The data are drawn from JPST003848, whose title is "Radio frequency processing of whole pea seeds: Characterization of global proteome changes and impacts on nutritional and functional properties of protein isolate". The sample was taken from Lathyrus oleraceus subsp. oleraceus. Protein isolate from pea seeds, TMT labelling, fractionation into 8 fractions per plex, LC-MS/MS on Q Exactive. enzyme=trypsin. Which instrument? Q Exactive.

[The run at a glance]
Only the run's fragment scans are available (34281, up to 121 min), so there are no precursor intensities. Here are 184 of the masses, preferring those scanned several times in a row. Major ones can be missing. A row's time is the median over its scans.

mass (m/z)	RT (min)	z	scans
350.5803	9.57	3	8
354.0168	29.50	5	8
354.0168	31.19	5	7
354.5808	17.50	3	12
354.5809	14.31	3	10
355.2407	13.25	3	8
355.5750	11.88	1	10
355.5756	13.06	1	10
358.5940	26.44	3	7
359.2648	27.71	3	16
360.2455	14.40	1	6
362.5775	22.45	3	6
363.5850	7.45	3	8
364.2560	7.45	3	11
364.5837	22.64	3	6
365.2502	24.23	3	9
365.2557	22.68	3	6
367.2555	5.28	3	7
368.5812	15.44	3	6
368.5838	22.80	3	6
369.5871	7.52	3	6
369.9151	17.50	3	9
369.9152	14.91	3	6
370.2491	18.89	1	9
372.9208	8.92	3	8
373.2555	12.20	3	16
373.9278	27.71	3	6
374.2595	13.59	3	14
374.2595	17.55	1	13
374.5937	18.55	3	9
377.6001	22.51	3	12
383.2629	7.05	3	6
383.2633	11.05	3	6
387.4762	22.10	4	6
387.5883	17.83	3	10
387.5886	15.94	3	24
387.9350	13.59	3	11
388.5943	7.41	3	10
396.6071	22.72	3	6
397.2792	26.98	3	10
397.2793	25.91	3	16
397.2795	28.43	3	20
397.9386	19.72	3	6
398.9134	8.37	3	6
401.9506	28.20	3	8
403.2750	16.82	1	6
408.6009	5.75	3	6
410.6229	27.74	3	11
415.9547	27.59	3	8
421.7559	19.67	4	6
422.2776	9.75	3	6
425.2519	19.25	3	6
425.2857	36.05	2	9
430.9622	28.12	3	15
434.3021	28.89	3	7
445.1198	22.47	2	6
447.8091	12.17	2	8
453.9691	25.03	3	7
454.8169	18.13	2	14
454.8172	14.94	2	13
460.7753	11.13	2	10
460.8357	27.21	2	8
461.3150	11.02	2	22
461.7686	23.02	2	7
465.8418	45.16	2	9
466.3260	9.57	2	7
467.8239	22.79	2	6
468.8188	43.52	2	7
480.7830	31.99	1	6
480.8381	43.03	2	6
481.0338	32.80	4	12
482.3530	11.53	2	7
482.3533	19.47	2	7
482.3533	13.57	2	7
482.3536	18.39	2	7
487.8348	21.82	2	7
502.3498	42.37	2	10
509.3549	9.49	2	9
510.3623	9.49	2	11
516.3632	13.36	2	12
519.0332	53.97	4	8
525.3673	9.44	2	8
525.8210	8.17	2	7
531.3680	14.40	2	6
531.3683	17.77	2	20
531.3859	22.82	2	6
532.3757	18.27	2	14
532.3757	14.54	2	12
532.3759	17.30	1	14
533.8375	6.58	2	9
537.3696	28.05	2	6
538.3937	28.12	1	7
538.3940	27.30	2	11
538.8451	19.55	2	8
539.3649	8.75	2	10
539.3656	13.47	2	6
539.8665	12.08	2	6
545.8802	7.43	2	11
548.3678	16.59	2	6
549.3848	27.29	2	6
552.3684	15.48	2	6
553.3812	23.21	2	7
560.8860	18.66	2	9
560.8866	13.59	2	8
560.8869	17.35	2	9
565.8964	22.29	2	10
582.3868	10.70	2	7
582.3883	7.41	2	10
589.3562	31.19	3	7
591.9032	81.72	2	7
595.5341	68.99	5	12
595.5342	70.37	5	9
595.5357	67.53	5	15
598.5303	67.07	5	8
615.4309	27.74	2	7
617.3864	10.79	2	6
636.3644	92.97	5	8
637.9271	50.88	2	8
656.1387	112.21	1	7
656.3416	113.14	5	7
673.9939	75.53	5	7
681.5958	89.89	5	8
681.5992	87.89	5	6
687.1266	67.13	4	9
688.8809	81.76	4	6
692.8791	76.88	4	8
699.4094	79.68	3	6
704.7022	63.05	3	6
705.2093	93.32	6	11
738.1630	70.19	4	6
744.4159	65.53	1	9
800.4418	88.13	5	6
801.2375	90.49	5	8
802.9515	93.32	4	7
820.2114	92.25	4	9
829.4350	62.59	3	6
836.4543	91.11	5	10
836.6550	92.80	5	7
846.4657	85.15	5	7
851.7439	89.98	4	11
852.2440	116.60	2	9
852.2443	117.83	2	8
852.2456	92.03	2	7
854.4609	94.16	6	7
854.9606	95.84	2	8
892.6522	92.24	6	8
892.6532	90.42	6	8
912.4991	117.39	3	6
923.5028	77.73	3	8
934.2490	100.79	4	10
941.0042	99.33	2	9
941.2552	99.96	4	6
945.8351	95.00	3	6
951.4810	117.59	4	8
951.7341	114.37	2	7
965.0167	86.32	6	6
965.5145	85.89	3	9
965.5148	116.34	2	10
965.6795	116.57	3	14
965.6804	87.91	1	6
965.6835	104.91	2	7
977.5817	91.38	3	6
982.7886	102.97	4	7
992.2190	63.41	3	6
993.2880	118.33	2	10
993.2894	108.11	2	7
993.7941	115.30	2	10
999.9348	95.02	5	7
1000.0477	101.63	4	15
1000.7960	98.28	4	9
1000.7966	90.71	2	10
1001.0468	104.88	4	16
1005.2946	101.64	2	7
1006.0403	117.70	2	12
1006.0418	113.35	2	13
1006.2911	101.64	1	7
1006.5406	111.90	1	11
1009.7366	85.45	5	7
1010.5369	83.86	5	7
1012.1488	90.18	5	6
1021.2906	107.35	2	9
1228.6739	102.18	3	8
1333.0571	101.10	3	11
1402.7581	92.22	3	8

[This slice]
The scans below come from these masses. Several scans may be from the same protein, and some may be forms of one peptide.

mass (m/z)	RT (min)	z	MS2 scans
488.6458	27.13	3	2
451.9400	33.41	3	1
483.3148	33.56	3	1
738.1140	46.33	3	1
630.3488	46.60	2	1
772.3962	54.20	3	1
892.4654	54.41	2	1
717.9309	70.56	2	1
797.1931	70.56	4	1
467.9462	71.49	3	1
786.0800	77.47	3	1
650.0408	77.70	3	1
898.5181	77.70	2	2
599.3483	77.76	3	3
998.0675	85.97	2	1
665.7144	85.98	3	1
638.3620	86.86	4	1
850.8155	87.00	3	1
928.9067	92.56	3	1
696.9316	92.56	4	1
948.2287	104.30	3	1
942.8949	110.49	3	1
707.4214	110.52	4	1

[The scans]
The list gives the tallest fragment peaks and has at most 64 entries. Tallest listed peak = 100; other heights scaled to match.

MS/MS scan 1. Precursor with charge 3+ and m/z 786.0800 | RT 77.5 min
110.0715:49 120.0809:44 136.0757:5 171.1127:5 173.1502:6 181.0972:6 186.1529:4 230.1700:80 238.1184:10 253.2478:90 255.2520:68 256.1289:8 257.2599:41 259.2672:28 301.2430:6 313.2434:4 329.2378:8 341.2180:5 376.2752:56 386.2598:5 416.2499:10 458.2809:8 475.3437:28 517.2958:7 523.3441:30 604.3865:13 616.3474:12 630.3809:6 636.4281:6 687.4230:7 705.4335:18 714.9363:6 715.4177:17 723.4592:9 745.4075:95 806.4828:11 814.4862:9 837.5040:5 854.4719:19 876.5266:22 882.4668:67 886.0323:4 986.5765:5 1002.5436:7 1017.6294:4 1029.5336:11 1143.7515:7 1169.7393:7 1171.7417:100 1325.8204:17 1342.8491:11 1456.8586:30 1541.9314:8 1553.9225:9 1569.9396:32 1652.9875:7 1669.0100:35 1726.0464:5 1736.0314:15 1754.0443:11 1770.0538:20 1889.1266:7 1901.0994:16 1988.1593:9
Explained peaks:
  110.07 immonium H
  120.08 immonium F
  230.17 cleaved tag
  376.28 y(1)
  416.25 b(1)
  517.30 b(2)
  523.34 y(2)
  630.38 b(3)
  636.43 y(3)
  723.46 y(4)
  745.41 b(4)
  837.50 y(5)
  854.47 a(5)
  882.47 b(5)
  1029.53 b(6)
Peptide call: [+229.1629]-WTLDHFFNDNNSLFK[+229.1629] 0.99
Source protein: UspA domain-containing protein (KIW84_064518, A0A9D4WBX2)

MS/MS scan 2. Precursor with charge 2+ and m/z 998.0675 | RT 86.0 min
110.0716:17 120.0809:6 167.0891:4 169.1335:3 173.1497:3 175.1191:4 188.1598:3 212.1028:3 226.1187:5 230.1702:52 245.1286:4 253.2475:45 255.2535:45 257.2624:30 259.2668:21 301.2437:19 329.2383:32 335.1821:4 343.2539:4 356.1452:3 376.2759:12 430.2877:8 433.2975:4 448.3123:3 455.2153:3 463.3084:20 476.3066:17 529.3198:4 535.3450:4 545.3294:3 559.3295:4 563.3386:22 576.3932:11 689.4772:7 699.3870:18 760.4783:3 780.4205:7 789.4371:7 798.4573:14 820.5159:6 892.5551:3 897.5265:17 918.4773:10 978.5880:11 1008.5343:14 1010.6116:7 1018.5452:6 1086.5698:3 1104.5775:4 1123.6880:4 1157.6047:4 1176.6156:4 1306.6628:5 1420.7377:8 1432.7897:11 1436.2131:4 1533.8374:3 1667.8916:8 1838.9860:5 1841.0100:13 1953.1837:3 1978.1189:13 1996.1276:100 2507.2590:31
Explained peaks:
  120.08 immonium F
  230.17 cleaved tag
  301.24 a(1)
  329.24 b(1)
  356.15 int. PEE
  376.28 y(1)
  448.31 a(2)
  455.22 int. PEEV
  463.31 y(2)
  476.31 b(2)
  535.35 a(3)
  545.33 b(3)-H2O
  563.34 b(3)
  576.39 y(3)
  689.48 y(4)
  789.44 b(5)
  820.52 y(5)
  918.48 b(6)
  978.59 y(7)
  1086.57 b(8)-H2O
  1104.58 b(8)
  1157.60 b(9)-H2O
  1306.66 b(10)
  1432.79 y(11)
Peptide call: [+229.1629]-VFSPEEVSAMILSK[+229.1629] 0.99
Source protein: a variant or close relative of Luminal-binding protein 4 (KIW84_070671, A0A9D4ZUR5)

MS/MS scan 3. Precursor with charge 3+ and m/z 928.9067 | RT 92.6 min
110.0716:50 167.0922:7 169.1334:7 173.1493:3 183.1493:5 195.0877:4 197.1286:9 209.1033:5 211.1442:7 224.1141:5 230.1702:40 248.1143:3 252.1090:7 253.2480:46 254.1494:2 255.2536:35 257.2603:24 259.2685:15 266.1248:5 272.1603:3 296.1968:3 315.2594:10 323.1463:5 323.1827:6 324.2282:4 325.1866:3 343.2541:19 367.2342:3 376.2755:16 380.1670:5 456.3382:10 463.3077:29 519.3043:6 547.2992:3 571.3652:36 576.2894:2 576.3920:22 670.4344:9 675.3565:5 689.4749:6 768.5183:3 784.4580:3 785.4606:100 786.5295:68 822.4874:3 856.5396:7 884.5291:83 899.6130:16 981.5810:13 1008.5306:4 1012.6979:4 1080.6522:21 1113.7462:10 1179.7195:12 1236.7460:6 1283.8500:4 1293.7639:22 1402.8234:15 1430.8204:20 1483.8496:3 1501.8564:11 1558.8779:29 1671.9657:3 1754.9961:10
Explained peaks:
  110.07 immonium H
  167.09 int. GH-CO
  169.13 int. VP-CO
  183.15 int. LP-CO
  195.09 int. GH
  197.13 int. VP
  209.10 int. HA
  211.14 int. LP
  230.17 cleaved tag
  252.11 int. GGH
  254.15 int. GIT-H2O
  266.12 int. GHA
  272.16 int. GIT
  296.20 int. VPV
  315.26 a(1)
  323.15 int. GGHA
  324.23 int. ILP
  343.25 b(1)
  376.28 y(1)
  456.34 b(2)
  463.31 y(2)
  547.30 int. PVVGGH
  571.37 b(3)
  576.39 y(3)
  670.43 b(4)
  689.47 y(4)
  768.52 y(5)-H2O
  785.46 b(5)
  786.53 y(5)
  856.54 a(6)
  884.53 b(6)
  899.61 y(6)
  981.58 b(7)
  1012.70 y(7)
  1080.65 b(8)
  1113.75 y(8)
  1179.72 b(9)
  1236.75 b(10)
  1283.85 y(10)
  1293.76 b(11)
  1402.82 a(12)
  1430.82 b(12)
  1483.85 b(13)-H2O
  1501.86 b(13)
  1558.88 b(14)
  1671.97 b(15)
  1755.00 b(16)-H2O
Peptide call: [+229.1629]-LIDVDVPVVGGHAGITILPLLSK[+229.1629] 0.99
Source protein: malate dehydrogenase (nemdh, O81609)

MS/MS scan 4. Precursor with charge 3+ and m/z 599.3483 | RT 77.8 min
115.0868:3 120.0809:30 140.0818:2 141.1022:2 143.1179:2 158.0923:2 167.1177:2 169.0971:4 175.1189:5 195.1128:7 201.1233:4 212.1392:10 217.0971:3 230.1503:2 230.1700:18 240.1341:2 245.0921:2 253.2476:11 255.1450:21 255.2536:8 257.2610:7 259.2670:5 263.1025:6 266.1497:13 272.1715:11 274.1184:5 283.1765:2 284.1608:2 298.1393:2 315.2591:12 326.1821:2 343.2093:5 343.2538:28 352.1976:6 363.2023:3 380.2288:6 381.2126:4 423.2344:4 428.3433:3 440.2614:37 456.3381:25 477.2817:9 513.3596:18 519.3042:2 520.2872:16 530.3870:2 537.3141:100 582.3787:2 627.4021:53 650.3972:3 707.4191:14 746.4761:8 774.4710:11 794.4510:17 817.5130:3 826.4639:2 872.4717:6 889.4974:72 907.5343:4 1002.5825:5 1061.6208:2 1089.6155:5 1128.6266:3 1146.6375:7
Explained peaks:
  120.08 immonium F
  141.10 int. PA-CO
  158.09 y(1)-NH3
  167.12 int. PP-CO
  169.10 int. PA
  175.12 y(1)
  195.11 int. PP
  201.12 int. LS
  230.17 cleaved tag
  255.15 y(2)-NH3
  263.10 int. FD
  266.15 int. PPA
  272.17 y(2)
  315.26 a(1)
  326.18 y(3)-NH3
  343.21 y(3)
  343.25 b(1)
  363.20 int. PPAP
  423.23 y(4)-NH3
  428.34 a(2)
  440.26 y(4)
  456.34 b(2)
  513.36 b(3)
  520.29 y(5)-NH3
  537.31 y(5)
  627.40 b(4)
  650.40 y(6)
  707.42 y(7)
  746.48 a(5)
  774.47 b(5)
  794.45 y(8)
  872.47 b(6)-NH3
  889.50 b(6)
  907.53 y(9)
  1002.58 b(7)
  1061.62 a(8)
  1089.62 b(8)
  1128.63 b(9)-H2O
  1146.64 b(9)
Peptide call: [+229.1629]-LLGNFDLSGIPPAPR 0.99
Source protein: Luminal-binding protein 4 (KIW84_070671, A0A9D4ZUR5)

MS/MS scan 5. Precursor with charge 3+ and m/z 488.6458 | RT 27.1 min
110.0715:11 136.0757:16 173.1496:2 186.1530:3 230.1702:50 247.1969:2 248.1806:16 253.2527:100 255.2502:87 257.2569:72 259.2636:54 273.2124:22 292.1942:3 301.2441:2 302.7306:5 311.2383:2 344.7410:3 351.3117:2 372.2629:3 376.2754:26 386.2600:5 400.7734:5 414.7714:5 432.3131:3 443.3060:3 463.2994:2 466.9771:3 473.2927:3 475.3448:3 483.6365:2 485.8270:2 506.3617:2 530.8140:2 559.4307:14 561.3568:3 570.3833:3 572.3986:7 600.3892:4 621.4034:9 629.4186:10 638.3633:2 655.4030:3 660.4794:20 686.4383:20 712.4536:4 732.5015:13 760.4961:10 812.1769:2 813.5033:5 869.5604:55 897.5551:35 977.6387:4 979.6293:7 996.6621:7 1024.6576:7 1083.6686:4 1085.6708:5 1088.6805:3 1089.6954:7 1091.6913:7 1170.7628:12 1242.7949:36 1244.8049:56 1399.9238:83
Explained peaks:
  230.17 cleaved tag
  344.74 b(2) 2+
  376.28 y(1)
  475.34 y(2)
  559.43 a(1)
  572.40 y(3)
  629.42 y(4)
  660.48 a(2)
  712.45 y(5)-CH4SO
  813.50 y(6)-CH4SO
  1024.66 b(6)-CH4SO
Peptide call: [+229.1629]-K[+229.1629]TM[+15.9949]GPVK[+229.1629] 0.90
Source protein: Luminal-binding protein 4 (KIW84_070671, A0A9D4ZUR5)

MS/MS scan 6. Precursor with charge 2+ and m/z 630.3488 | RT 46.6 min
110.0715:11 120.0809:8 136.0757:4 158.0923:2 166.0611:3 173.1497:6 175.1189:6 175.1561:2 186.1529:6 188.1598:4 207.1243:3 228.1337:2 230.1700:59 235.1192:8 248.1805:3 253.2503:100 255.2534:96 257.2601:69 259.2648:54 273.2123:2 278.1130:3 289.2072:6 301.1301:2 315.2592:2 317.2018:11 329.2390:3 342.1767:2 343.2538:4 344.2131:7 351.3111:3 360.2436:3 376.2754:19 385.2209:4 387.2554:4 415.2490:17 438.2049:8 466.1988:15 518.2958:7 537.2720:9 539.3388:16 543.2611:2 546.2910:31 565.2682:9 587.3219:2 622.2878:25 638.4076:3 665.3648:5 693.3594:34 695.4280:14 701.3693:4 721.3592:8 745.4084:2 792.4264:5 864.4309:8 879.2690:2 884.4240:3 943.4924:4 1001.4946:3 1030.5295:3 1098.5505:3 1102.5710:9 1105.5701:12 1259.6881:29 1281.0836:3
Explained peaks:
  136.08 immonium Y
  230.17 cleaved tag
  289.21 a(1)
  317.20 b(1)
  376.28 y(1)
  438.20 a(2)
  466.20 b(2)
  537.27 a(3)
  539.34 y(2)
  565.27 b(3)
  622.29 b(4)
  638.41 y(3)
  693.36 a(5)
  695.43 y(4)
  721.36 b(5)
  884.42 b(6)
  943.49 y(6)
  1259.69 parent
Peptide call: [+229.1629]-SC[+45.9877]VGVYK[+229.1629] 0.85
Source protein: Luminal-binding protein 4 (KIW84_070671, A0A9D4ZUR5)

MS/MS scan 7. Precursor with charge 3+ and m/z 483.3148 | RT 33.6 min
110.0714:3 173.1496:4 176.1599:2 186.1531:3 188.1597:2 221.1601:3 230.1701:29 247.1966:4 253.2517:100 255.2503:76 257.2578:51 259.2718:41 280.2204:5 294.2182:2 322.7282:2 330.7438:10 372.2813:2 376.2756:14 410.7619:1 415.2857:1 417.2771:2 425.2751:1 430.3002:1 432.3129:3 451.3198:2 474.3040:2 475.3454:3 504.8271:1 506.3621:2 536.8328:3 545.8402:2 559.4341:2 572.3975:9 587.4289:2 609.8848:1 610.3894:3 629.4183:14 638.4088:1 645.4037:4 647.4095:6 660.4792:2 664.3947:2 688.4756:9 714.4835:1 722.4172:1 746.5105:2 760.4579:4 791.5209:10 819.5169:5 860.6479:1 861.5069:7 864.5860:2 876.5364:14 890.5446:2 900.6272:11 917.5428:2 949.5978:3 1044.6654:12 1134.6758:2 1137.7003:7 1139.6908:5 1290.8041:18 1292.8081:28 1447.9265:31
Relative to scan 5, the neutral mass is about 15.99 Da lighter. Shared peaks include scan 5's y(1), y(2), y(3) and y(4).
Explained peaks:
  230.17 cleaved tag
  294.22 b(1) 2+
  376.28 y(1)
  475.35 y(2)
  536.83 b(6) 2+
  559.43 a(1)
  572.40 y(3)
  587.43 b(1)
  629.42 y(4)
  660.48 a(2)
  688.48 b(2)
  760.46 y(5)
  791.52 a(3)
  819.52 b(3)
  861.51 y(6)
  876.54 b(4)
  1447.93 parent
Peptide call: [+229.1629]-K[+229.1629]TMGPVK[+229.1629] 0.99
Source protein: Luminal-binding protein 4 (KIW84_070671, A0A9D4ZUR5)

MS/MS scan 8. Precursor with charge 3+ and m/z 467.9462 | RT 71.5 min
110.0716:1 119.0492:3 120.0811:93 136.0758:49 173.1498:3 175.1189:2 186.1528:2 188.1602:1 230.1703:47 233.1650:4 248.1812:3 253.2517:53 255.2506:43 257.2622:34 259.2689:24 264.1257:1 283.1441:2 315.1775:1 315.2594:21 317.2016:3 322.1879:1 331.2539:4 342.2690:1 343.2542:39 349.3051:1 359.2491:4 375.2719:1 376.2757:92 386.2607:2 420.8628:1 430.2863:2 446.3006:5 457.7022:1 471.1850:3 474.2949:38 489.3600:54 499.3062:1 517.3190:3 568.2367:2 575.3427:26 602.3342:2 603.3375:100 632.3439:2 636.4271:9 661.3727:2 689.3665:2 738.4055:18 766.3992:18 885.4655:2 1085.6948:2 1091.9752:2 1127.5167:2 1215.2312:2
Explained peaks:
  120.08 immonium F
  136.08 immonium Y
  230.17 cleaved tag
  315.26 a(1)
  343.25 b(1)
  359.25 y(1)-NH3
  376.28 y(1)
  446.30 a(2)
  474.29 b(2)
  489.36 y(2)
  575.34 a(3)
  603.34 b(3)
  636.43 y(3)
  738.41 a(4)
  766.40 b(4)
Peptide call: [+229.1629]-IMEYFIK[+229.1629] 0.99
Source protein: a variant or close relative of Luminal-binding protein 4 (KIW84_070671, A0A9D4ZUR5)

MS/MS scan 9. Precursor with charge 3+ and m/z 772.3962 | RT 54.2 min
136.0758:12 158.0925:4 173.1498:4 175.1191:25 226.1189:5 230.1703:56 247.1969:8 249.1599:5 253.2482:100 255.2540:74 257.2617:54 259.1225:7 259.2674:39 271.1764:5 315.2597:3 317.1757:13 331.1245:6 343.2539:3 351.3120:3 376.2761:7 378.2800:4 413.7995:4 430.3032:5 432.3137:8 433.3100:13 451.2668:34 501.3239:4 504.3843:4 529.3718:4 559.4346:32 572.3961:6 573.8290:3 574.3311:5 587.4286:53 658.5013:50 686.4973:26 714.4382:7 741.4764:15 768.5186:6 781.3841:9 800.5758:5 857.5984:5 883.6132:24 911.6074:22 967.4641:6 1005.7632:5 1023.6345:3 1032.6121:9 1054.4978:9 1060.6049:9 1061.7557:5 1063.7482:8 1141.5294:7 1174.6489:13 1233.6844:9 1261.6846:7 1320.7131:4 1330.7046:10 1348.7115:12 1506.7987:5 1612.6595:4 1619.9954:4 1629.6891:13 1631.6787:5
Explained peaks:
  136.08 immonium Y
  158.09 y(1)-NH3
  175.12 y(1)
  230.17 cleaved tag
  271.18 y(2)-NH3
  331.12 int. TND
  451.27 y(3)
  559.43 a(1)
  587.43 b(1)
  658.50 a(2)
  686.50 b(2)
  781.38 y(6)
  883.61 a(4)
  911.61 b(4)
  967.46 y(7)
  1032.61 a(5)
  1054.50 y(8)
  1060.60 b(5)
  1141.53 y(9)
  1174.65 b(6)
  1233.68 a(7)
  1261.68 b(7)
  1320.71 a(8)
  1330.70 b(8)-H2O
  1348.71 b(8)
  1612.66 y(13)-NH3
  1629.69 y(13)
Peptide call: [+229.1629]-K[+229.1629]VPQC[+45.9877]NSSWTNDYIR 0.90
Source protein: Acetyltransferase component of pyruvate dehydrogenase complex (KIW84_045811, A0A9D5AXP6)

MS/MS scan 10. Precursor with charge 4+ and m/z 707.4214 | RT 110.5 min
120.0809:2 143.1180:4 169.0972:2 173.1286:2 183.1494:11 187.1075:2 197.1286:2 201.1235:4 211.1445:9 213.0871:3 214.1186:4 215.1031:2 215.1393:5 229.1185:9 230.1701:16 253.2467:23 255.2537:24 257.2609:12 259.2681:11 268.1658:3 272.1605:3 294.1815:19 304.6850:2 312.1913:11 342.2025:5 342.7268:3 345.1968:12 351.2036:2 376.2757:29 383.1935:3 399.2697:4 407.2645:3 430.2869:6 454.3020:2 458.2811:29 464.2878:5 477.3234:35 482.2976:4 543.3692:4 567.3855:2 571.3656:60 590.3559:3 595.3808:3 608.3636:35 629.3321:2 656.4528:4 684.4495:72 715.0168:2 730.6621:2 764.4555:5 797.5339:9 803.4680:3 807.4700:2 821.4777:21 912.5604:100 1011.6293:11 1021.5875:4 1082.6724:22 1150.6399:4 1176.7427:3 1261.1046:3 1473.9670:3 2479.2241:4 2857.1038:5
Explained peaks:
  169.10 int. AP
  173.13 int. TV-CO
  183.15 int. PL-CO
  187.11 int. DV-CO
  197.13 int. LT-H2O
  201.12 int. TV
  211.14 int. PL
  214.12 int. VGG
  215.10 int. DV
  215.14 int. LT
  229.12 int. LD
  230.17 cleaved tag
  268.17 int. VAP
  272.16 int. TLG
  294.18 int. PLT-H2O
  304.69 y(3) 2+
  312.19 int. PLT
  342.20 int. LLD
  345.20 b(1)
  376.28 y(1)
  383.19 int. DVAP
  430.29 a(2)
  458.28 b(2)
  477.32 y(2)
  482.30 int. PLTLG
  543.37 a(3)
  571.37 b(3)
  590.36 y(3)-H2O
  595.38 int. PLTLGI
  608.36 y(3)
  656.45 a(4)
  684.45 b(4)
  764.46 y(5)
  797.53 b(5)
  803.47 y(6)-H2O
  821.48 y(6)
  912.56 b(6)
  1011.63 b(7)
  1021.59 y(8)
  1082.67 b(8)
  1150.64 y(9)
Peptide call: [+229.1629]-DILLLDVAPLTLGIETVGGVMTK[+229.1629] 0.99
Source protein: Luminal-binding protein 4 (KIW84_070671, A0A9D4ZUR5)

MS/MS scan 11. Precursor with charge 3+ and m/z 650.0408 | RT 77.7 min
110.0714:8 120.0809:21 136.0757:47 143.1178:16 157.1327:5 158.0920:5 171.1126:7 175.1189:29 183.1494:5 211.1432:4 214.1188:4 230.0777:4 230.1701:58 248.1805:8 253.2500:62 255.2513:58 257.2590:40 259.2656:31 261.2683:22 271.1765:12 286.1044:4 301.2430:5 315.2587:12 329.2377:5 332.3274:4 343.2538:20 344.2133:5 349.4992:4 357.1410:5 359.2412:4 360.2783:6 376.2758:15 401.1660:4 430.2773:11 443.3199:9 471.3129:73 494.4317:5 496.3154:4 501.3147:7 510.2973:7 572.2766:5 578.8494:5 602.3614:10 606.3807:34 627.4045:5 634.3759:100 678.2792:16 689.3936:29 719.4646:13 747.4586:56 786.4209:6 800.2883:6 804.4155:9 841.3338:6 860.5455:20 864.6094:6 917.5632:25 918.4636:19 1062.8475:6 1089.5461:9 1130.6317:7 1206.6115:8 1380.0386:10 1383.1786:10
Explained peaks:
  136.08 immonium Y
  143.12 int. LG-CO
  158.09 y(1)-NH3
  171.11 int. LG
  175.12 y(1)
  214.12 int. AAA
  230.08 int. ND
  230.17 cleaved tag
  271.18 y(2)-NH3
  315.26 a(1)
  343.25 b(1)
  359.24 y(3)
  430.28 y(4)
  443.32 a(2)
  471.31 b(2)
  501.31 y(5)
  602.36 y(6)
  606.38 a(3)
  634.38 b(3)
  689.39 y(7)
  719.46 a(4)
  747.46 b(4)
  804.42 y(8)
  860.55 b(5)
  917.56 b(6)
  918.46 y(9)
Peptide call: [+229.1629]-LQYLLGINDSTAAALR 0.99
Source protein: Protein TIC110, chloroplastic (TIC110, O24303)

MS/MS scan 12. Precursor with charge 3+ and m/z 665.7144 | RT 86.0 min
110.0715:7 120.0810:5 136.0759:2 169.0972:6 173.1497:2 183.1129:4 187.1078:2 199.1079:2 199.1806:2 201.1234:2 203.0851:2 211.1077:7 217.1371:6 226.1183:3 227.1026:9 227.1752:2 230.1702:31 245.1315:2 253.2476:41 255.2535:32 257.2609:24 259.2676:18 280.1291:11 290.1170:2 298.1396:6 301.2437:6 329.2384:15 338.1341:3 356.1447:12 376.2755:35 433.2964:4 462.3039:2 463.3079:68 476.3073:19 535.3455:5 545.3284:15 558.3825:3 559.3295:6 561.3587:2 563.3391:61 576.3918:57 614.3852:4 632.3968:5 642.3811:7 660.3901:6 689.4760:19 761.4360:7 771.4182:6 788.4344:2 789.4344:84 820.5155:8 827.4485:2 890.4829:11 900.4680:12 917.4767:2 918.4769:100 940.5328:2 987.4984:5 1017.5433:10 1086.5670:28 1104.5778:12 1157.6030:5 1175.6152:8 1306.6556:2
The same neutral mass as scan 2, at another charge and at about the same time. Recurring here: scan 2's b(6), b(8), b(10), y(1), y(2), y(3), y(4) and y(5).
Explained peaks:
  120.08 immonium F
  169.10 int. VS-H2O
  183.11 int. LS-H2O
  187.11 int. VS
  199.11 int. PE-CO
  199.18 int. IL-CO
  201.12 int. LS
  203.09 int. AM
  217.14 int. MI-CO
  227.10 int. PE
  227.18 int. IL
  230.17 cleaved tag
  245.13 int. MI
  290.12 int. SAM
  301.24 a(1)
  329.24 b(1)
  338.13 int. PEE-H2O
  356.14 int. PEE
  376.28 y(1)
  463.31 y(2)
  476.31 b(2)
  535.35 a(3)
  545.33 b(3)-H2O
  558.38 y(3)-H2O
  563.34 b(3)
  576.39 y(3)
  632.40 a(4)
  642.38 b(4)-H2O
  660.39 b(4)
  689.48 y(4)
  761.44 a(5)
  771.42 b(5)-H2O
  789.43 b(5)
  820.52 y(5)
  890.48 a(6)
  900.47 b(6)-H2O
  918.48 b(6)
  1017.54 b(7)
  1086.57 b(8)-H2O
  1104.58 b(8)
  1157.60 b(9)-H2O
  1175.62 b(9)
  1306.66 b(10)
Peptide call: [+229.1629]-VFSPEEVSAMILSK[+229.1629] 0.99
Source protein: a variant or close relative of Luminal-binding protein 4 (KIW84_070671, A0A9D4ZUR5)

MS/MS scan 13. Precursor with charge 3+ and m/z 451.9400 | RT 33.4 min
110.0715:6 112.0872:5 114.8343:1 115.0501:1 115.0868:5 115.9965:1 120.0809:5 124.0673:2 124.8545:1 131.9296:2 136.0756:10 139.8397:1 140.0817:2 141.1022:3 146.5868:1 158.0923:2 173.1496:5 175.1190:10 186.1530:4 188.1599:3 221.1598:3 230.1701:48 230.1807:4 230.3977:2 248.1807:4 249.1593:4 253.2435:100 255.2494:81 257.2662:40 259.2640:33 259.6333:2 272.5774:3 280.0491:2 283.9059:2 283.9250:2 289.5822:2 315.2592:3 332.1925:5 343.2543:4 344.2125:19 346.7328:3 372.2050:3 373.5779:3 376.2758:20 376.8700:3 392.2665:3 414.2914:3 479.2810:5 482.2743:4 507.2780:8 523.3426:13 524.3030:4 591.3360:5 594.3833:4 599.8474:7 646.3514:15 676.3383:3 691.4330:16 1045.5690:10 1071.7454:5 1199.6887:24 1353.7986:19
Explained peaks:
  112.09 immonium R-NH3
  120.08 immonium F
  136.08 immonium Y
  230.17 cleaved tag
  332.19 b(3) 2+
  344.21 b(1)
  372.21 b(4)-NH3 2+
  376.28 y(1)
  479.28 a(2)
  507.28 b(2)
  523.34 y(2)
  594.38 y(3)
  646.35 b(3)-NH3
  691.43 y(4)
  1353.80 parent
Peptide call: [+229.1629]-NYRPAFK[+229.1629] 0.99
Source protein: Electron transfer flavoprotein-ubiquinone oxidoreductase (KIW84_057980, A0A9D5ANE3)

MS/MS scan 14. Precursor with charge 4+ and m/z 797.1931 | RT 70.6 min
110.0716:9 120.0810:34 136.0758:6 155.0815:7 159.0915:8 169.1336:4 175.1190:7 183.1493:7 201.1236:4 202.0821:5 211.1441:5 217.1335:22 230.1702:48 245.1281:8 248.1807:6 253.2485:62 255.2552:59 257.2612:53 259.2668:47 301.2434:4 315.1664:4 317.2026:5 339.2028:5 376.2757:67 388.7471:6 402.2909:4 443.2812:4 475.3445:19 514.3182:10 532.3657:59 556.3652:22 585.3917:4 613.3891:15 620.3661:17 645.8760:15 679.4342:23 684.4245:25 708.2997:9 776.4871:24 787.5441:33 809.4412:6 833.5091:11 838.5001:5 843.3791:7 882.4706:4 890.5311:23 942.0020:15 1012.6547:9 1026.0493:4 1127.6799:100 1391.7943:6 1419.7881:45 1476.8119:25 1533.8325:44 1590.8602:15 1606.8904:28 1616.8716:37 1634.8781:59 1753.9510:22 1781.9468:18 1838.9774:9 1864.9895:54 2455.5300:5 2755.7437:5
Explained peaks:
  120.08 immonium F
  136.08 immonium Y
  155.08 int. GP
  201.12 int. TV
  202.08 int. SN
  217.13 int. PF-CO
  230.17 cleaved tag
  245.13 int. PF
  315.17 int. SNL
  317.20 b(1)
  376.28 y(1)
  388.75 y(5) 2+
  402.29 a(2)
  475.34 y(2)
  532.37 y(3)
  645.88 b(7) 2+
  679.43 y(4)
  776.49 y(5)
  787.54 b(3)
  833.51 y(6)
  882.47 b(12)-H2O 2+
  890.53 y(7)
  942.00 b(13) 2+
  1012.65 b(5)
  1026.05 b(15)-H2O 2+
  1127.68 b(6)
  1391.79 a(8)
  1419.79 b(8)
  1476.81 b(9)
  1533.83 b(10)
  1606.89 a(11)
  1616.87 b(11)-H2O
  1634.88 b(11)
  1753.95 a(12)
  1781.95 b(12)
  1864.99 b(13)-H2O
Peptide call: [+229.1629]-SLK[+229.1629]PQDYEGGTFTVSNLGGPFGVK[+229.1629] 0.99
Source protein: Acetyltransferase component of pyruvate dehydrogenase complex (KIW84_045811, A0A9D5AXP6)

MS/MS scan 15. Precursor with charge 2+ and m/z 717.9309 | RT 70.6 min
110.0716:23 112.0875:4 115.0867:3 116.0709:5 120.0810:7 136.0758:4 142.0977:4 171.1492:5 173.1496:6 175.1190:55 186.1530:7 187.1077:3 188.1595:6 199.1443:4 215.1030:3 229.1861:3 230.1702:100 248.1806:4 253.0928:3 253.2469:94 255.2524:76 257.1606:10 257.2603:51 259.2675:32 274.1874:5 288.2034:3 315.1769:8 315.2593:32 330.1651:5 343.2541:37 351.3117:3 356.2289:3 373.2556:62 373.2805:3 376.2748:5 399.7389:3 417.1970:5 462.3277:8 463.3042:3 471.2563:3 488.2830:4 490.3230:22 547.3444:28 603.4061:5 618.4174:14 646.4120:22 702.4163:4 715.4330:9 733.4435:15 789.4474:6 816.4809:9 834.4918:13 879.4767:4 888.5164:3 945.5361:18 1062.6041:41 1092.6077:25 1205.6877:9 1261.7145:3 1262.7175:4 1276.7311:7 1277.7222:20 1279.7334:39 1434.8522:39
Explained peaks:
  112.09 immonium R-NH3
  120.08 immonium F
  171.15 int. VV-CO
  175.12 y(1)
  187.11 int. VS
  199.14 int. VV
  215.10 int. DV
  230.17 cleaved tag
  257.16 y(2)-NH3
  274.19 y(2)
  315.26 a(1)
  330.17 int. TLD
  343.25 b(1)
  356.23 y(3)-NH3
  373.26 y(3)
  417.20 int. STLD
  462.33 a(2)
  471.26 y(4)-NH3
  488.28 y(4)
  490.32 b(2)
  547.34 b(3)
  618.42 a(4)
  646.41 b(4)
  702.42 y(6)
  715.43 b(5)-H2O
  733.44 b(5)
  789.45 y(7)
  816.48 b(6)-H2O
  834.49 b(6)
  888.52 y(8)
  945.54 y(9)
  1062.60 b(8)
  1092.61 y(10)
  1434.85 parent
Peptide call: [+229.1629]-LFGVSTLDVVR 0.99
Source protein: malate dehydrogenase (nemdh, O81609)

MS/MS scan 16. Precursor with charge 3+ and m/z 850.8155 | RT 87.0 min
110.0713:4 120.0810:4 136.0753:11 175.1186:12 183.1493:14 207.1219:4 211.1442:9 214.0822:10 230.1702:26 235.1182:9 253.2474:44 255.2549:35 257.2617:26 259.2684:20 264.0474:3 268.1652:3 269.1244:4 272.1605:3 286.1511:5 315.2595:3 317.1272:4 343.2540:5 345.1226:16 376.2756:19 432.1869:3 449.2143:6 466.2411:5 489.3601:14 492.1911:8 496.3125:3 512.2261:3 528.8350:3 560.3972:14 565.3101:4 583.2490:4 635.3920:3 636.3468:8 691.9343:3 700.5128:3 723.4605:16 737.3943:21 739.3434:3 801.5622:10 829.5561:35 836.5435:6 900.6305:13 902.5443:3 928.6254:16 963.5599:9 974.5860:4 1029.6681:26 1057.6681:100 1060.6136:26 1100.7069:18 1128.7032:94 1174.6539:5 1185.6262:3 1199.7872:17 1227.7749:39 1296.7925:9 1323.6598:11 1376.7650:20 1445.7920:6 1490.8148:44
Explained peaks:
  136.08 immonium Y
  175.12 y(1)
  183.15 int. PI-CO
  211.14 int. PI
  230.17 cleaved tag
  264.05 int. C[+45.9877]N
  272.16 int. TAV
  286.15 y(2)-NH3
  315.26 a(1)
  343.25 b(1)
  449.21 y(3)-NH3
  466.24 y(3)
  496.31 int. PIITA
  565.31 y(4)
  636.35 y(5)
  700.51 b(2)
  737.39 y(6)
  801.56 a(3)
  829.56 b(3)
  900.63 a(4)
  928.63 b(4)
  963.56 y(8)
  1029.67 a(5)
  1057.67 b(5)
  1060.61 y(9)
  1100.71 a(6)
  1128.70 b(6)
  1174.65 y(10)
  1227.77 b(7)
  1323.66 y(11)
  1376.77 b(8)
  1490.81 b(9)
Peptide call: [+229.1629]-LK[+229.1629]EVEAVC[+45.9877]NPIITAVYQR 0.90
Source protein: Luminal-binding protein 4 (KIW84_070671, A0A9D4ZUR5)

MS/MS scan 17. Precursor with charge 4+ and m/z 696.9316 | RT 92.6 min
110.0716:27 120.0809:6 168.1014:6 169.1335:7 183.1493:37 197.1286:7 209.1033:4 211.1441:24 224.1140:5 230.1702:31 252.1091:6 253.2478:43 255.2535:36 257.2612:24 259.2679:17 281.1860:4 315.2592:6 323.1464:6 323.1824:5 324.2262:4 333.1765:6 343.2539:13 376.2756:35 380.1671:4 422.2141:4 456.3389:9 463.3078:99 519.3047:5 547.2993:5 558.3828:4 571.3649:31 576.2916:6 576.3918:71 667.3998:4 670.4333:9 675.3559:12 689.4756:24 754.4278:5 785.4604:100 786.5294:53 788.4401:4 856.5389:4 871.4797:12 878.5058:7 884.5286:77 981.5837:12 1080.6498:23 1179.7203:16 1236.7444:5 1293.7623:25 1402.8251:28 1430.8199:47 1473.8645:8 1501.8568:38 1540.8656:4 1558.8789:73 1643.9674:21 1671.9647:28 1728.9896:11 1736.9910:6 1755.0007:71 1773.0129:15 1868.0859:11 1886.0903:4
Same neutral mass as scan 3, in a different charge state and at about the same time. Recurring here: that scan's b(13), b(14), b(15), y(1), y(2), y(3), y(4) and y(5).
Explained peaks:
  110.07 immonium H
  169.13 int. VP-CO
  183.15 int. LP-CO
  197.13 int. VP
  209.10 int. HA
  211.14 int. LP
  230.17 cleaved tag
  252.11 int. GGH
  315.26 a(1)
  323.15 int. GGHA
  324.23 int. ILP
  343.25 b(1)
  376.28 y(1)
  456.34 b(2)
  463.31 y(2)
  547.30 int. PVVGGH
  558.38 y(3)-H2O
  571.36 b(3)
  576.39 y(3)
  670.43 b(4)
  689.48 y(4)
  785.46 b(5)
  786.53 y(5)
  856.54 a(6)
  884.53 b(6)
  981.58 b(7)
  1080.65 b(8)
  1179.72 b(9)
  1236.74 b(10)
  1293.76 b(11)
  1402.83 a(12)
  1430.82 b(12)
  1473.86 a(13)
  1501.86 b(13)
  1540.87 b(14)-H2O
  1558.88 b(14)
  1643.97 a(15)
  1671.96 b(15)
  1755.00 b(16)-H2O
  1773.01 b(16)
  1868.09 b(17)-H2O
  1886.09 b(17)
Peptide call: [+229.1629]-LIDVDVPVVGGHAGITILPLLSK[+229.1629] 0.99
Source protein: malate dehydrogenase (nemdh, O81609)

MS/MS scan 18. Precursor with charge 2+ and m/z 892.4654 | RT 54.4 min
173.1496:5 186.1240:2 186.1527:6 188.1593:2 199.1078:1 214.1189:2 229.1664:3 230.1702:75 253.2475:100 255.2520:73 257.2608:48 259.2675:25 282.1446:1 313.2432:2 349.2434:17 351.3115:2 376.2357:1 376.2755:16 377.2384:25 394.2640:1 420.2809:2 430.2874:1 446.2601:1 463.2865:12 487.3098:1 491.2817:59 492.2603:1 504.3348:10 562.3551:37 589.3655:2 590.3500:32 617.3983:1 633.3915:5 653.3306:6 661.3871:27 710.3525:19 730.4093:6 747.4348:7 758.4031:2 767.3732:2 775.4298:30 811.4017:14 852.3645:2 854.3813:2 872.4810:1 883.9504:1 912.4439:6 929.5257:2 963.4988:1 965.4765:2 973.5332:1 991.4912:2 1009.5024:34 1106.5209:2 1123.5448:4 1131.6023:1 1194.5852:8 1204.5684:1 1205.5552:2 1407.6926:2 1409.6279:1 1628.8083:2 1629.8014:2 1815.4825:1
Explained peaks:
  186.12 int. NV-CO
  199.11 int. PT
  214.12 int. NV
  230.17 cleaved tag
  349.24 a(1)
  376.28 y(1)
  377.24 b(1)
  463.29 a(2)
  487.31 y(2)-NH3
  491.28 b(2)
  504.33 y(2)
  562.36 a(3)
  590.35 b(3)
  633.39 a(4)
  653.33 y(3)
  661.39 b(4)
  710.35 y(4)
  747.43 a(5)
  758.40 b(5)-NH3
  775.43 b(5)
  811.40 y(5)
  872.48 b(6)
  883.95 parent-NH3 2+
  912.44 y(6)
  973.53 b(7)
  991.49 y(7)-H2O
  1009.50 y(7)
  1106.52 y(8)-NH3
  1123.54 y(8)
  1131.60 b(9)
  1194.59 y(9)
  1407.69 y(11)
Peptide call: [+229.1629]-FNVANPTTGC[+45.9877]QK[+229.1629] 0.90
Source protein: 40S ribosomal protein S6 (KIW84_072990, A0A9D4VMF3)

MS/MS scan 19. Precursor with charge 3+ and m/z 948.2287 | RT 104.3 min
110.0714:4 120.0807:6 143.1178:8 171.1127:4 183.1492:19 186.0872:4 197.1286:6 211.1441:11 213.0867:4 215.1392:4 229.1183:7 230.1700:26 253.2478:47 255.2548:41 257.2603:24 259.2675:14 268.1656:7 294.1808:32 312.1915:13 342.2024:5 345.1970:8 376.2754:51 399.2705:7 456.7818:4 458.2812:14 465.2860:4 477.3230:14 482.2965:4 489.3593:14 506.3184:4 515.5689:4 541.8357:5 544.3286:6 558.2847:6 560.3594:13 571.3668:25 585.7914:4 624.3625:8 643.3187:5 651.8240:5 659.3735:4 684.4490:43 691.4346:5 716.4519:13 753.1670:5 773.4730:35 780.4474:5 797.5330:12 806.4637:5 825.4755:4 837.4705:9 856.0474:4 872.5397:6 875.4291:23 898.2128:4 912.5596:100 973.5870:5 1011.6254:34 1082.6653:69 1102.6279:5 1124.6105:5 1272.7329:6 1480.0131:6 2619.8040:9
Compared with scan 10, the neutral mass is about 16.01 Da heavier. The peaks in common include scan 10's b(3), b(4), b(5), b(6), b(7), b(8), y(1) and y(2). Shifted by that mass: that scan's y(3) to 624.36, y(5) to 780.45, y(6) to 837.47.
Explained peaks:
  143.12 int. VA-CO
  171.11 int. VA
  183.15 int. PL-CO
  197.13 int. LT-H2O
  211.14 int. PL
  215.14 int. LT
  229.12 int. LD
  230.17 cleaved tag
  268.17 int. VAP
  294.18 int. PLT-H2O
  312.19 int. PLT
  342.20 int. LLD
  345.20 b(1)
  376.28 y(1)
  458.28 b(2)
  477.32 y(2)
  482.30 int. PLTLG
  560.36 y(3)-CH4SO
  571.37 b(3)
  624.36 y(3)
  684.45 b(4)
  716.45 y(5)-CH4SO
  773.47 y(6)-CH4SO
  780.45 y(5)
  797.53 b(5)
  837.47 y(6)
  872.54 y(7)-CH4SO
  912.56 b(6)
  973.59 y(8)-CH4SO
  1011.63 b(7)
  1082.67 b(8)
  1102.63 y(9)-CH4SO
  1272.73 y(11)-CH4SO
Peptide call: [+229.1629]-DILLLDVAPLTLGIETVGGVM[+15.9949]TK[+229.1629] 0.99
Source protein: Luminal-binding protein 4 (KIW84_070671, A0A9D4ZUR5)

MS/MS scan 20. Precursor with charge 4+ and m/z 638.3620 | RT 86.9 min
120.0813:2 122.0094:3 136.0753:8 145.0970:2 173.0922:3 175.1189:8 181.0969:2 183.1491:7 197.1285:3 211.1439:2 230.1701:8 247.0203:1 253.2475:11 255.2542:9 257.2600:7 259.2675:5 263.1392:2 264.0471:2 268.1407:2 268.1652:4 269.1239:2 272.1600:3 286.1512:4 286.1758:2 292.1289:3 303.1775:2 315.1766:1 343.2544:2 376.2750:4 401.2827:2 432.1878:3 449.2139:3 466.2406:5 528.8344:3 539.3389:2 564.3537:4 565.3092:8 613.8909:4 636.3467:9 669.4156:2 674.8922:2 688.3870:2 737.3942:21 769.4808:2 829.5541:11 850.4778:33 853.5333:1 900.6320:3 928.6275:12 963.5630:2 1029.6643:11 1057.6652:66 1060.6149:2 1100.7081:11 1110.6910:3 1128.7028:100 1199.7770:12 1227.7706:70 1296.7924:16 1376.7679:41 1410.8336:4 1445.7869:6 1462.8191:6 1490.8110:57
Same neutral mass as scan 16, in a different charge state and at about the same time. Recurring here: that scan's b(9), y(1), y(3), y(4), y(5), y(6), y(8) and y(9).
Explained peaks:
  136.08 immonium Y
  145.10 int. TA-CO
  173.09 int. TA
  175.12 y(1)
  183.15 int. PI-CO
  211.14 int. PI
  230.17 cleaved tag
  263.14 int. VY
  264.05 int. C[+45.9877]N
  268.17 int. ITA-H2O
  272.16 int. TAV
  286.15 y(2)-NH3
  286.18 int. ITA
  292.13 int. YQ
  303.18 y(2)
  343.25 b(1)
  449.21 y(3)-NH3
  466.24 y(3)
  565.31 y(4)
  636.35 y(5)
  737.39 y(6)
  829.55 b(3)
  850.48 y(7)
  900.63 a(4)
  928.63 b(4)
  963.56 y(8)
  1029.66 a(5)
  1057.67 b(5)
  1060.61 y(9)
  1100.71 a(6)
  1110.69 b(6)-H2O
  1128.70 b(6)
  1199.78 a(7)
  1227.77 b(7)
  1376.77 b(8)
  1462.82 a(9)
  1490.81 b(9)
Peptide call: [+229.1629]-LK[+229.1629]EVEAVC[+45.9877]NPIITAVYQR 0.90
Source protein: Luminal-binding protein 4 (KIW84_070671, A0A9D4ZUR5)

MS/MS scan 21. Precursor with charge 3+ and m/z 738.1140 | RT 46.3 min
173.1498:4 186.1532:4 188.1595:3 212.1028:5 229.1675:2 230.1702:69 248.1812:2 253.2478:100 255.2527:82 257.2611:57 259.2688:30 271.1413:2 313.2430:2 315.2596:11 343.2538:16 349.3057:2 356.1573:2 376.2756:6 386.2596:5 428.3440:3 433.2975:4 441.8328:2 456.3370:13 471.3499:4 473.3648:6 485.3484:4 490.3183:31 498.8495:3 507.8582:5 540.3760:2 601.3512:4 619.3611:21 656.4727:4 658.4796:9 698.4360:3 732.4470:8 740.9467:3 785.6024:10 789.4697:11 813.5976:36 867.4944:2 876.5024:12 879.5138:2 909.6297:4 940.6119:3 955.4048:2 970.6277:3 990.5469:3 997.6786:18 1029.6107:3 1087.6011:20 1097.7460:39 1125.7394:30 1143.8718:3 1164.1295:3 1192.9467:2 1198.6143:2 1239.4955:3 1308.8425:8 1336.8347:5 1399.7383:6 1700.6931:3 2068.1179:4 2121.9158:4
Explained peaks:
  230.17 cleaved tag
  315.26 a(1)
  343.25 b(1)
  356.16 int. PNSG
  376.28 y(1)
  428.34 a(2)
  433.30 y(2)
  456.34 b(2)
  490.32 y(3)
  601.35 y(4)-H2O
  619.36 y(4)
  732.45 y(5)
  740.95 b(10) 2+
  785.60 a(3)
  789.47 y(6)
  813.60 b(3)
  876.50 y(7)
  990.55 y(8)
  997.68 b(5)
  1087.60 y(9)
  1097.75 a(6)
  1125.74 b(6)
  1198.61 y(10)-NH3
  1308.84 a(8)
  1336.83 b(8)
  1399.74 y(12)
Peptide call: [+229.1629]-LLK[+229.1629]PSQPNSGIEGGK[+229.1629] 0.99
Source protein: Proteasome assembly chaperone 2 (KIW84_075590, A0A9D4VWW1)

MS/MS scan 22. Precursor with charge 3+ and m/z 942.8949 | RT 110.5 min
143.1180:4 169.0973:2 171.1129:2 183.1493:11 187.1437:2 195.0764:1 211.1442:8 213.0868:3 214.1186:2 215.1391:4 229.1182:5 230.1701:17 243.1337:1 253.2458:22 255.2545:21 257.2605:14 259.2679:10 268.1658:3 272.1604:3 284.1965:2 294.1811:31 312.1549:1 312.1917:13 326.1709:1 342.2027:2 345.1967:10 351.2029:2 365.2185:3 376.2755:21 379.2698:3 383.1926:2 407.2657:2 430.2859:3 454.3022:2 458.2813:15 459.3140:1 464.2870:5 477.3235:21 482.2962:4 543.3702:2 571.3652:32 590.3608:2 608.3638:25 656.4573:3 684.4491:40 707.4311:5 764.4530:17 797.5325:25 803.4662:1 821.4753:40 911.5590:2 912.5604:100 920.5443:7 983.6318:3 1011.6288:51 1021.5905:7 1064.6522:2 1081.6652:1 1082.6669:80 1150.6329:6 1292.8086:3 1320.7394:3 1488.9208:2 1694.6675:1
Same neutral mass as scan 10, in a different charge state and at about the same time. The peaks in common include that scan's b(8), y(1), y(2), y(3), y(5), y(6), y(8) and y(9).
Explained peaks:
  143.12 int. VA-CO
  169.10 int. AP
  171.11 int. VA
  183.15 int. PL-CO
  187.14 int. LT-CO
  211.14 int. PL
  214.12 int. VGG
  215.14 int. LT
  229.12 int. LD
  230.17 cleaved tag
  243.13 int. IE
  268.17 int. VAP
  272.16 int. TLG
  284.20 int. LGI
  294.18 int. PLT-H2O
  312.19 int. PLT
  342.20 int. LLD
  345.20 b(1)
  376.28 y(1)
  383.19 int. DVAP
  430.29 a(2)
  458.28 b(2)
  459.31 y(2)-H2O
  477.32 y(2)
  482.30 int. PLTLG
  543.37 a(3)
  571.37 b(3)
  608.36 y(3)
  656.46 a(4)
  684.45 b(4)
  707.43 y(4)
  764.45 y(5)
  797.53 b(5)
  803.47 y(6)-H2O
  821.48 y(6)
  912.56 b(6)
  920.54 y(7)
  983.63 a(7)
  1011.63 b(7)
  1021.59 y(8)
  1064.65 b(8)-H2O
  1082.67 b(8)
  1150.63 y(9)
  1292.81 b(10)
  1320.74 y(11)
  1488.92 b(12)-H2O
Peptide call: [+229.1629]-DILLLDVAPLTLGIETVGGVMTK[+229.1629] 0.99
Source protein: Luminal-binding protein 4 (KIW84_070671, A0A9D4ZUR5)

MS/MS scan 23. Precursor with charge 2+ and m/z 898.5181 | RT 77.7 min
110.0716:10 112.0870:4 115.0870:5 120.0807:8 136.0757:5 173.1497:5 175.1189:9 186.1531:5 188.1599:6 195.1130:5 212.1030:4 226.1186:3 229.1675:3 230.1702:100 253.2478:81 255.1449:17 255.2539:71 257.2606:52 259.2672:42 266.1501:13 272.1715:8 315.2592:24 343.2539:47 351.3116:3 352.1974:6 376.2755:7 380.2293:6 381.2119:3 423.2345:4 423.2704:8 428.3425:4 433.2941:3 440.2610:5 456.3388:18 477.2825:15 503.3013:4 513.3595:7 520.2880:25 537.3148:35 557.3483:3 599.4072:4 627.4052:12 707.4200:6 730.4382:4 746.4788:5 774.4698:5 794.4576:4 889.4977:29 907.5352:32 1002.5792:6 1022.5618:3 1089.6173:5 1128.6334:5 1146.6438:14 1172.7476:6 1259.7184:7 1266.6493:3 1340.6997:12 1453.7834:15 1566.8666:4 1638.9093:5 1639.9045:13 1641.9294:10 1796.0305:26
Same neutral mass as scan 4, at another charge and at about the same time. Recurring here: that scan's b(9), y(1), y(2), y(4), y(5), y(7), y(8) and y(9).
Explained peaks:
  112.09 immonium R-NH3
  120.08 immonium F
  175.12 y(1)
  195.11 int. PP
  230.17 cleaved tag
  255.14 y(2)-NH3
  266.15 int. PPA
  272.17 y(2)
  315.26 a(1)
  343.25 b(1)
  423.23 y(4)-NH3
  428.34 a(2)
  440.26 y(4)
  456.34 b(2)
  513.36 b(3)
  520.29 y(5)-NH3
  537.31 y(5)
  599.41 a(4)
  627.41 b(4)
  707.42 y(7)
  746.48 a(5)
  774.47 b(5)
  794.46 y(8)
  889.50 b(6)
  907.54 y(9)
  1002.58 b(7)
  1022.56 y(10)
  1089.62 b(8)
  1128.63 b(9)-H2O
  1146.64 b(9)
  1259.72 b(10)
  1266.65 y(12)-NH3
  1340.70 y(13)
  1453.78 y(14)
  1796.03 parent
Peptide call: [+229.1629]-LLGNFDLSGIPPAPR 0.99
Source protein: Luminal-binding protein 4 (KIW84_070671, A0A9D4ZUR5)

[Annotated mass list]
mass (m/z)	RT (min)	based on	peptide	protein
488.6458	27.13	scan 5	[+229.1629]-K[+229.1629]TM[+15.9949]GPVK[+229.1629]	Luminal-binding protein 4 (A0A9D4ZUR5)
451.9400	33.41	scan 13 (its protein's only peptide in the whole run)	[+229.1629]-NYRPAFK[+229.1629]	Electron transfer flavoprotein-ubiquinone oxidoreductase (A0A9D5ANE3) (rests on one peptide)
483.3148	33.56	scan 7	[+229.1629]-K[+229.1629]TMGPVK[+229.1629]	Luminal-binding protein 4 (A0A9D4ZUR5)
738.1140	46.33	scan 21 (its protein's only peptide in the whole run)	[+229.1629]-LLK[+229.1629]PSQPNSGIEGGK[+229.1629]	Proteasome assembly chaperone 2 (A0A9D4VWW1) (rests on one peptide)
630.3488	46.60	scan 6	[+229.1629]-SC[+45.9877]VGVYK[+229.1629]	Luminal-binding protein 4 (A0A9D4ZUR5)
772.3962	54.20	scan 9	[+229.1629]-K[+229.1629]VPQC[+45.9877]NSSWTNDYIR	Acetyltransferase component of pyruvate dehydrogenase complex (A0A9D5AXP6)
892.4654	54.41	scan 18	[+229.1629]-FNVANPTTGC[+45.9877]QK[+229.1629]	40S ribosomal protein S6 (A0A9D4VMF3)
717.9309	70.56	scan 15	[+229.1629]-LFGVSTLDVVR	nemdh
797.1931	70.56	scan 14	[+229.1629]-SLK[+229.1629]PQDYEGGTFTVSNLGGPFGVK[+229.1629]	Acetyltransferase component of pyruvate dehydrogenase complex (A0A9D5AXP6)
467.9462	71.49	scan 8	[+229.1629]-IMEYFIK[+229.1629]	a variant or close relative of Luminal-binding protein 4 (A0A9D4ZUR5)
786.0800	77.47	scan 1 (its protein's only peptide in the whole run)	[+229.1629]-WTLDHFFNDNNSLFK[+229.1629]	UspA domain-containing protein (A0A9D4WBX2) (rests on one peptide)
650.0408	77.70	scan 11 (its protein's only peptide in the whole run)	[+229.1629]-LQYLLGINDSTAAALR	TIC110 (rests on one peptide)
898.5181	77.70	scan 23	[+229.1629]-LLGNFDLSGIPPAPR	Luminal-binding protein 4 (A0A9D4ZUR5)
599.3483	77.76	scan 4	[+229.1629]-LLGNFDLSGIPPAPR	Luminal-binding protein 4 (A0A9D4ZUR5)
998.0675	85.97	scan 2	[+229.1629]-VFSPEEVSAMILSK[+229.1629]	a variant or close relative of Luminal-binding protein 4 (A0A9D4ZUR5)
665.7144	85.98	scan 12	[+229.1629]-VFSPEEVSAMILSK[+229.1629]	a variant or close relative of Luminal-binding protein 4 (A0A9D4ZUR5)
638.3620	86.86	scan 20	[+229.1629]-LK[+229.1629]EVEAVC[+45.9877]NPIITAVYQR	Luminal-binding protein 4 (A0A9D4ZUR5)
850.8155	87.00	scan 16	[+229.1629]-LK[+229.1629]EVEAVC[+45.9877]NPIITAVYQR	Luminal-binding protein 4 (A0A9D4ZUR5)
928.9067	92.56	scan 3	[+229.1629]-LIDVDVPVVGGHAGITILPLLSK[+229.1629]	nemdh
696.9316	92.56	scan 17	[+229.1629]-LIDVDVPVVGGHAGITILPLLSK[+229.1629]	nemdh
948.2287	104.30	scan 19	[+229.1629]-DILLLDVAPLTLGIETVGGVM[+15.9949]TK[+229.1629]	Luminal-binding protein 4 (A0A9D4ZUR5)
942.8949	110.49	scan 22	[+229.1629]-DILLLDVAPLTLGIETVGGVMTK[+229.1629]	Luminal-binding protein 4 (A0A9D4ZUR5)
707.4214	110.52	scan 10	[+229.1629]-DILLLDVAPLTLGIETVGGVMTK[+229.1629]	Luminal-binding protein 4 (A0A9D4ZUR5)

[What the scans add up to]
- Scans 2, 4, 5, 6, 7, 8, 10, 12, 16, 19, 20, 22 and 23: 7 peptides of Luminal-binding protein 4 (KIW84_070671, A0A9D4ZUR5) or of its close relatives.
- Scans 3, 15 and 17: 2 peptides of malate dehydrogenase (nemdh, O81609). These scans cover residues 221-231 and 244-266 of its 398 residues.
- Scans 9 and 14: 2 peptides of Acetyltransferase component of pyruvate dehydrogenase complex (KIW84_045811, A0A9D5AXP6). These scans cover residues 390-404 and 452-475 of its 548 residues.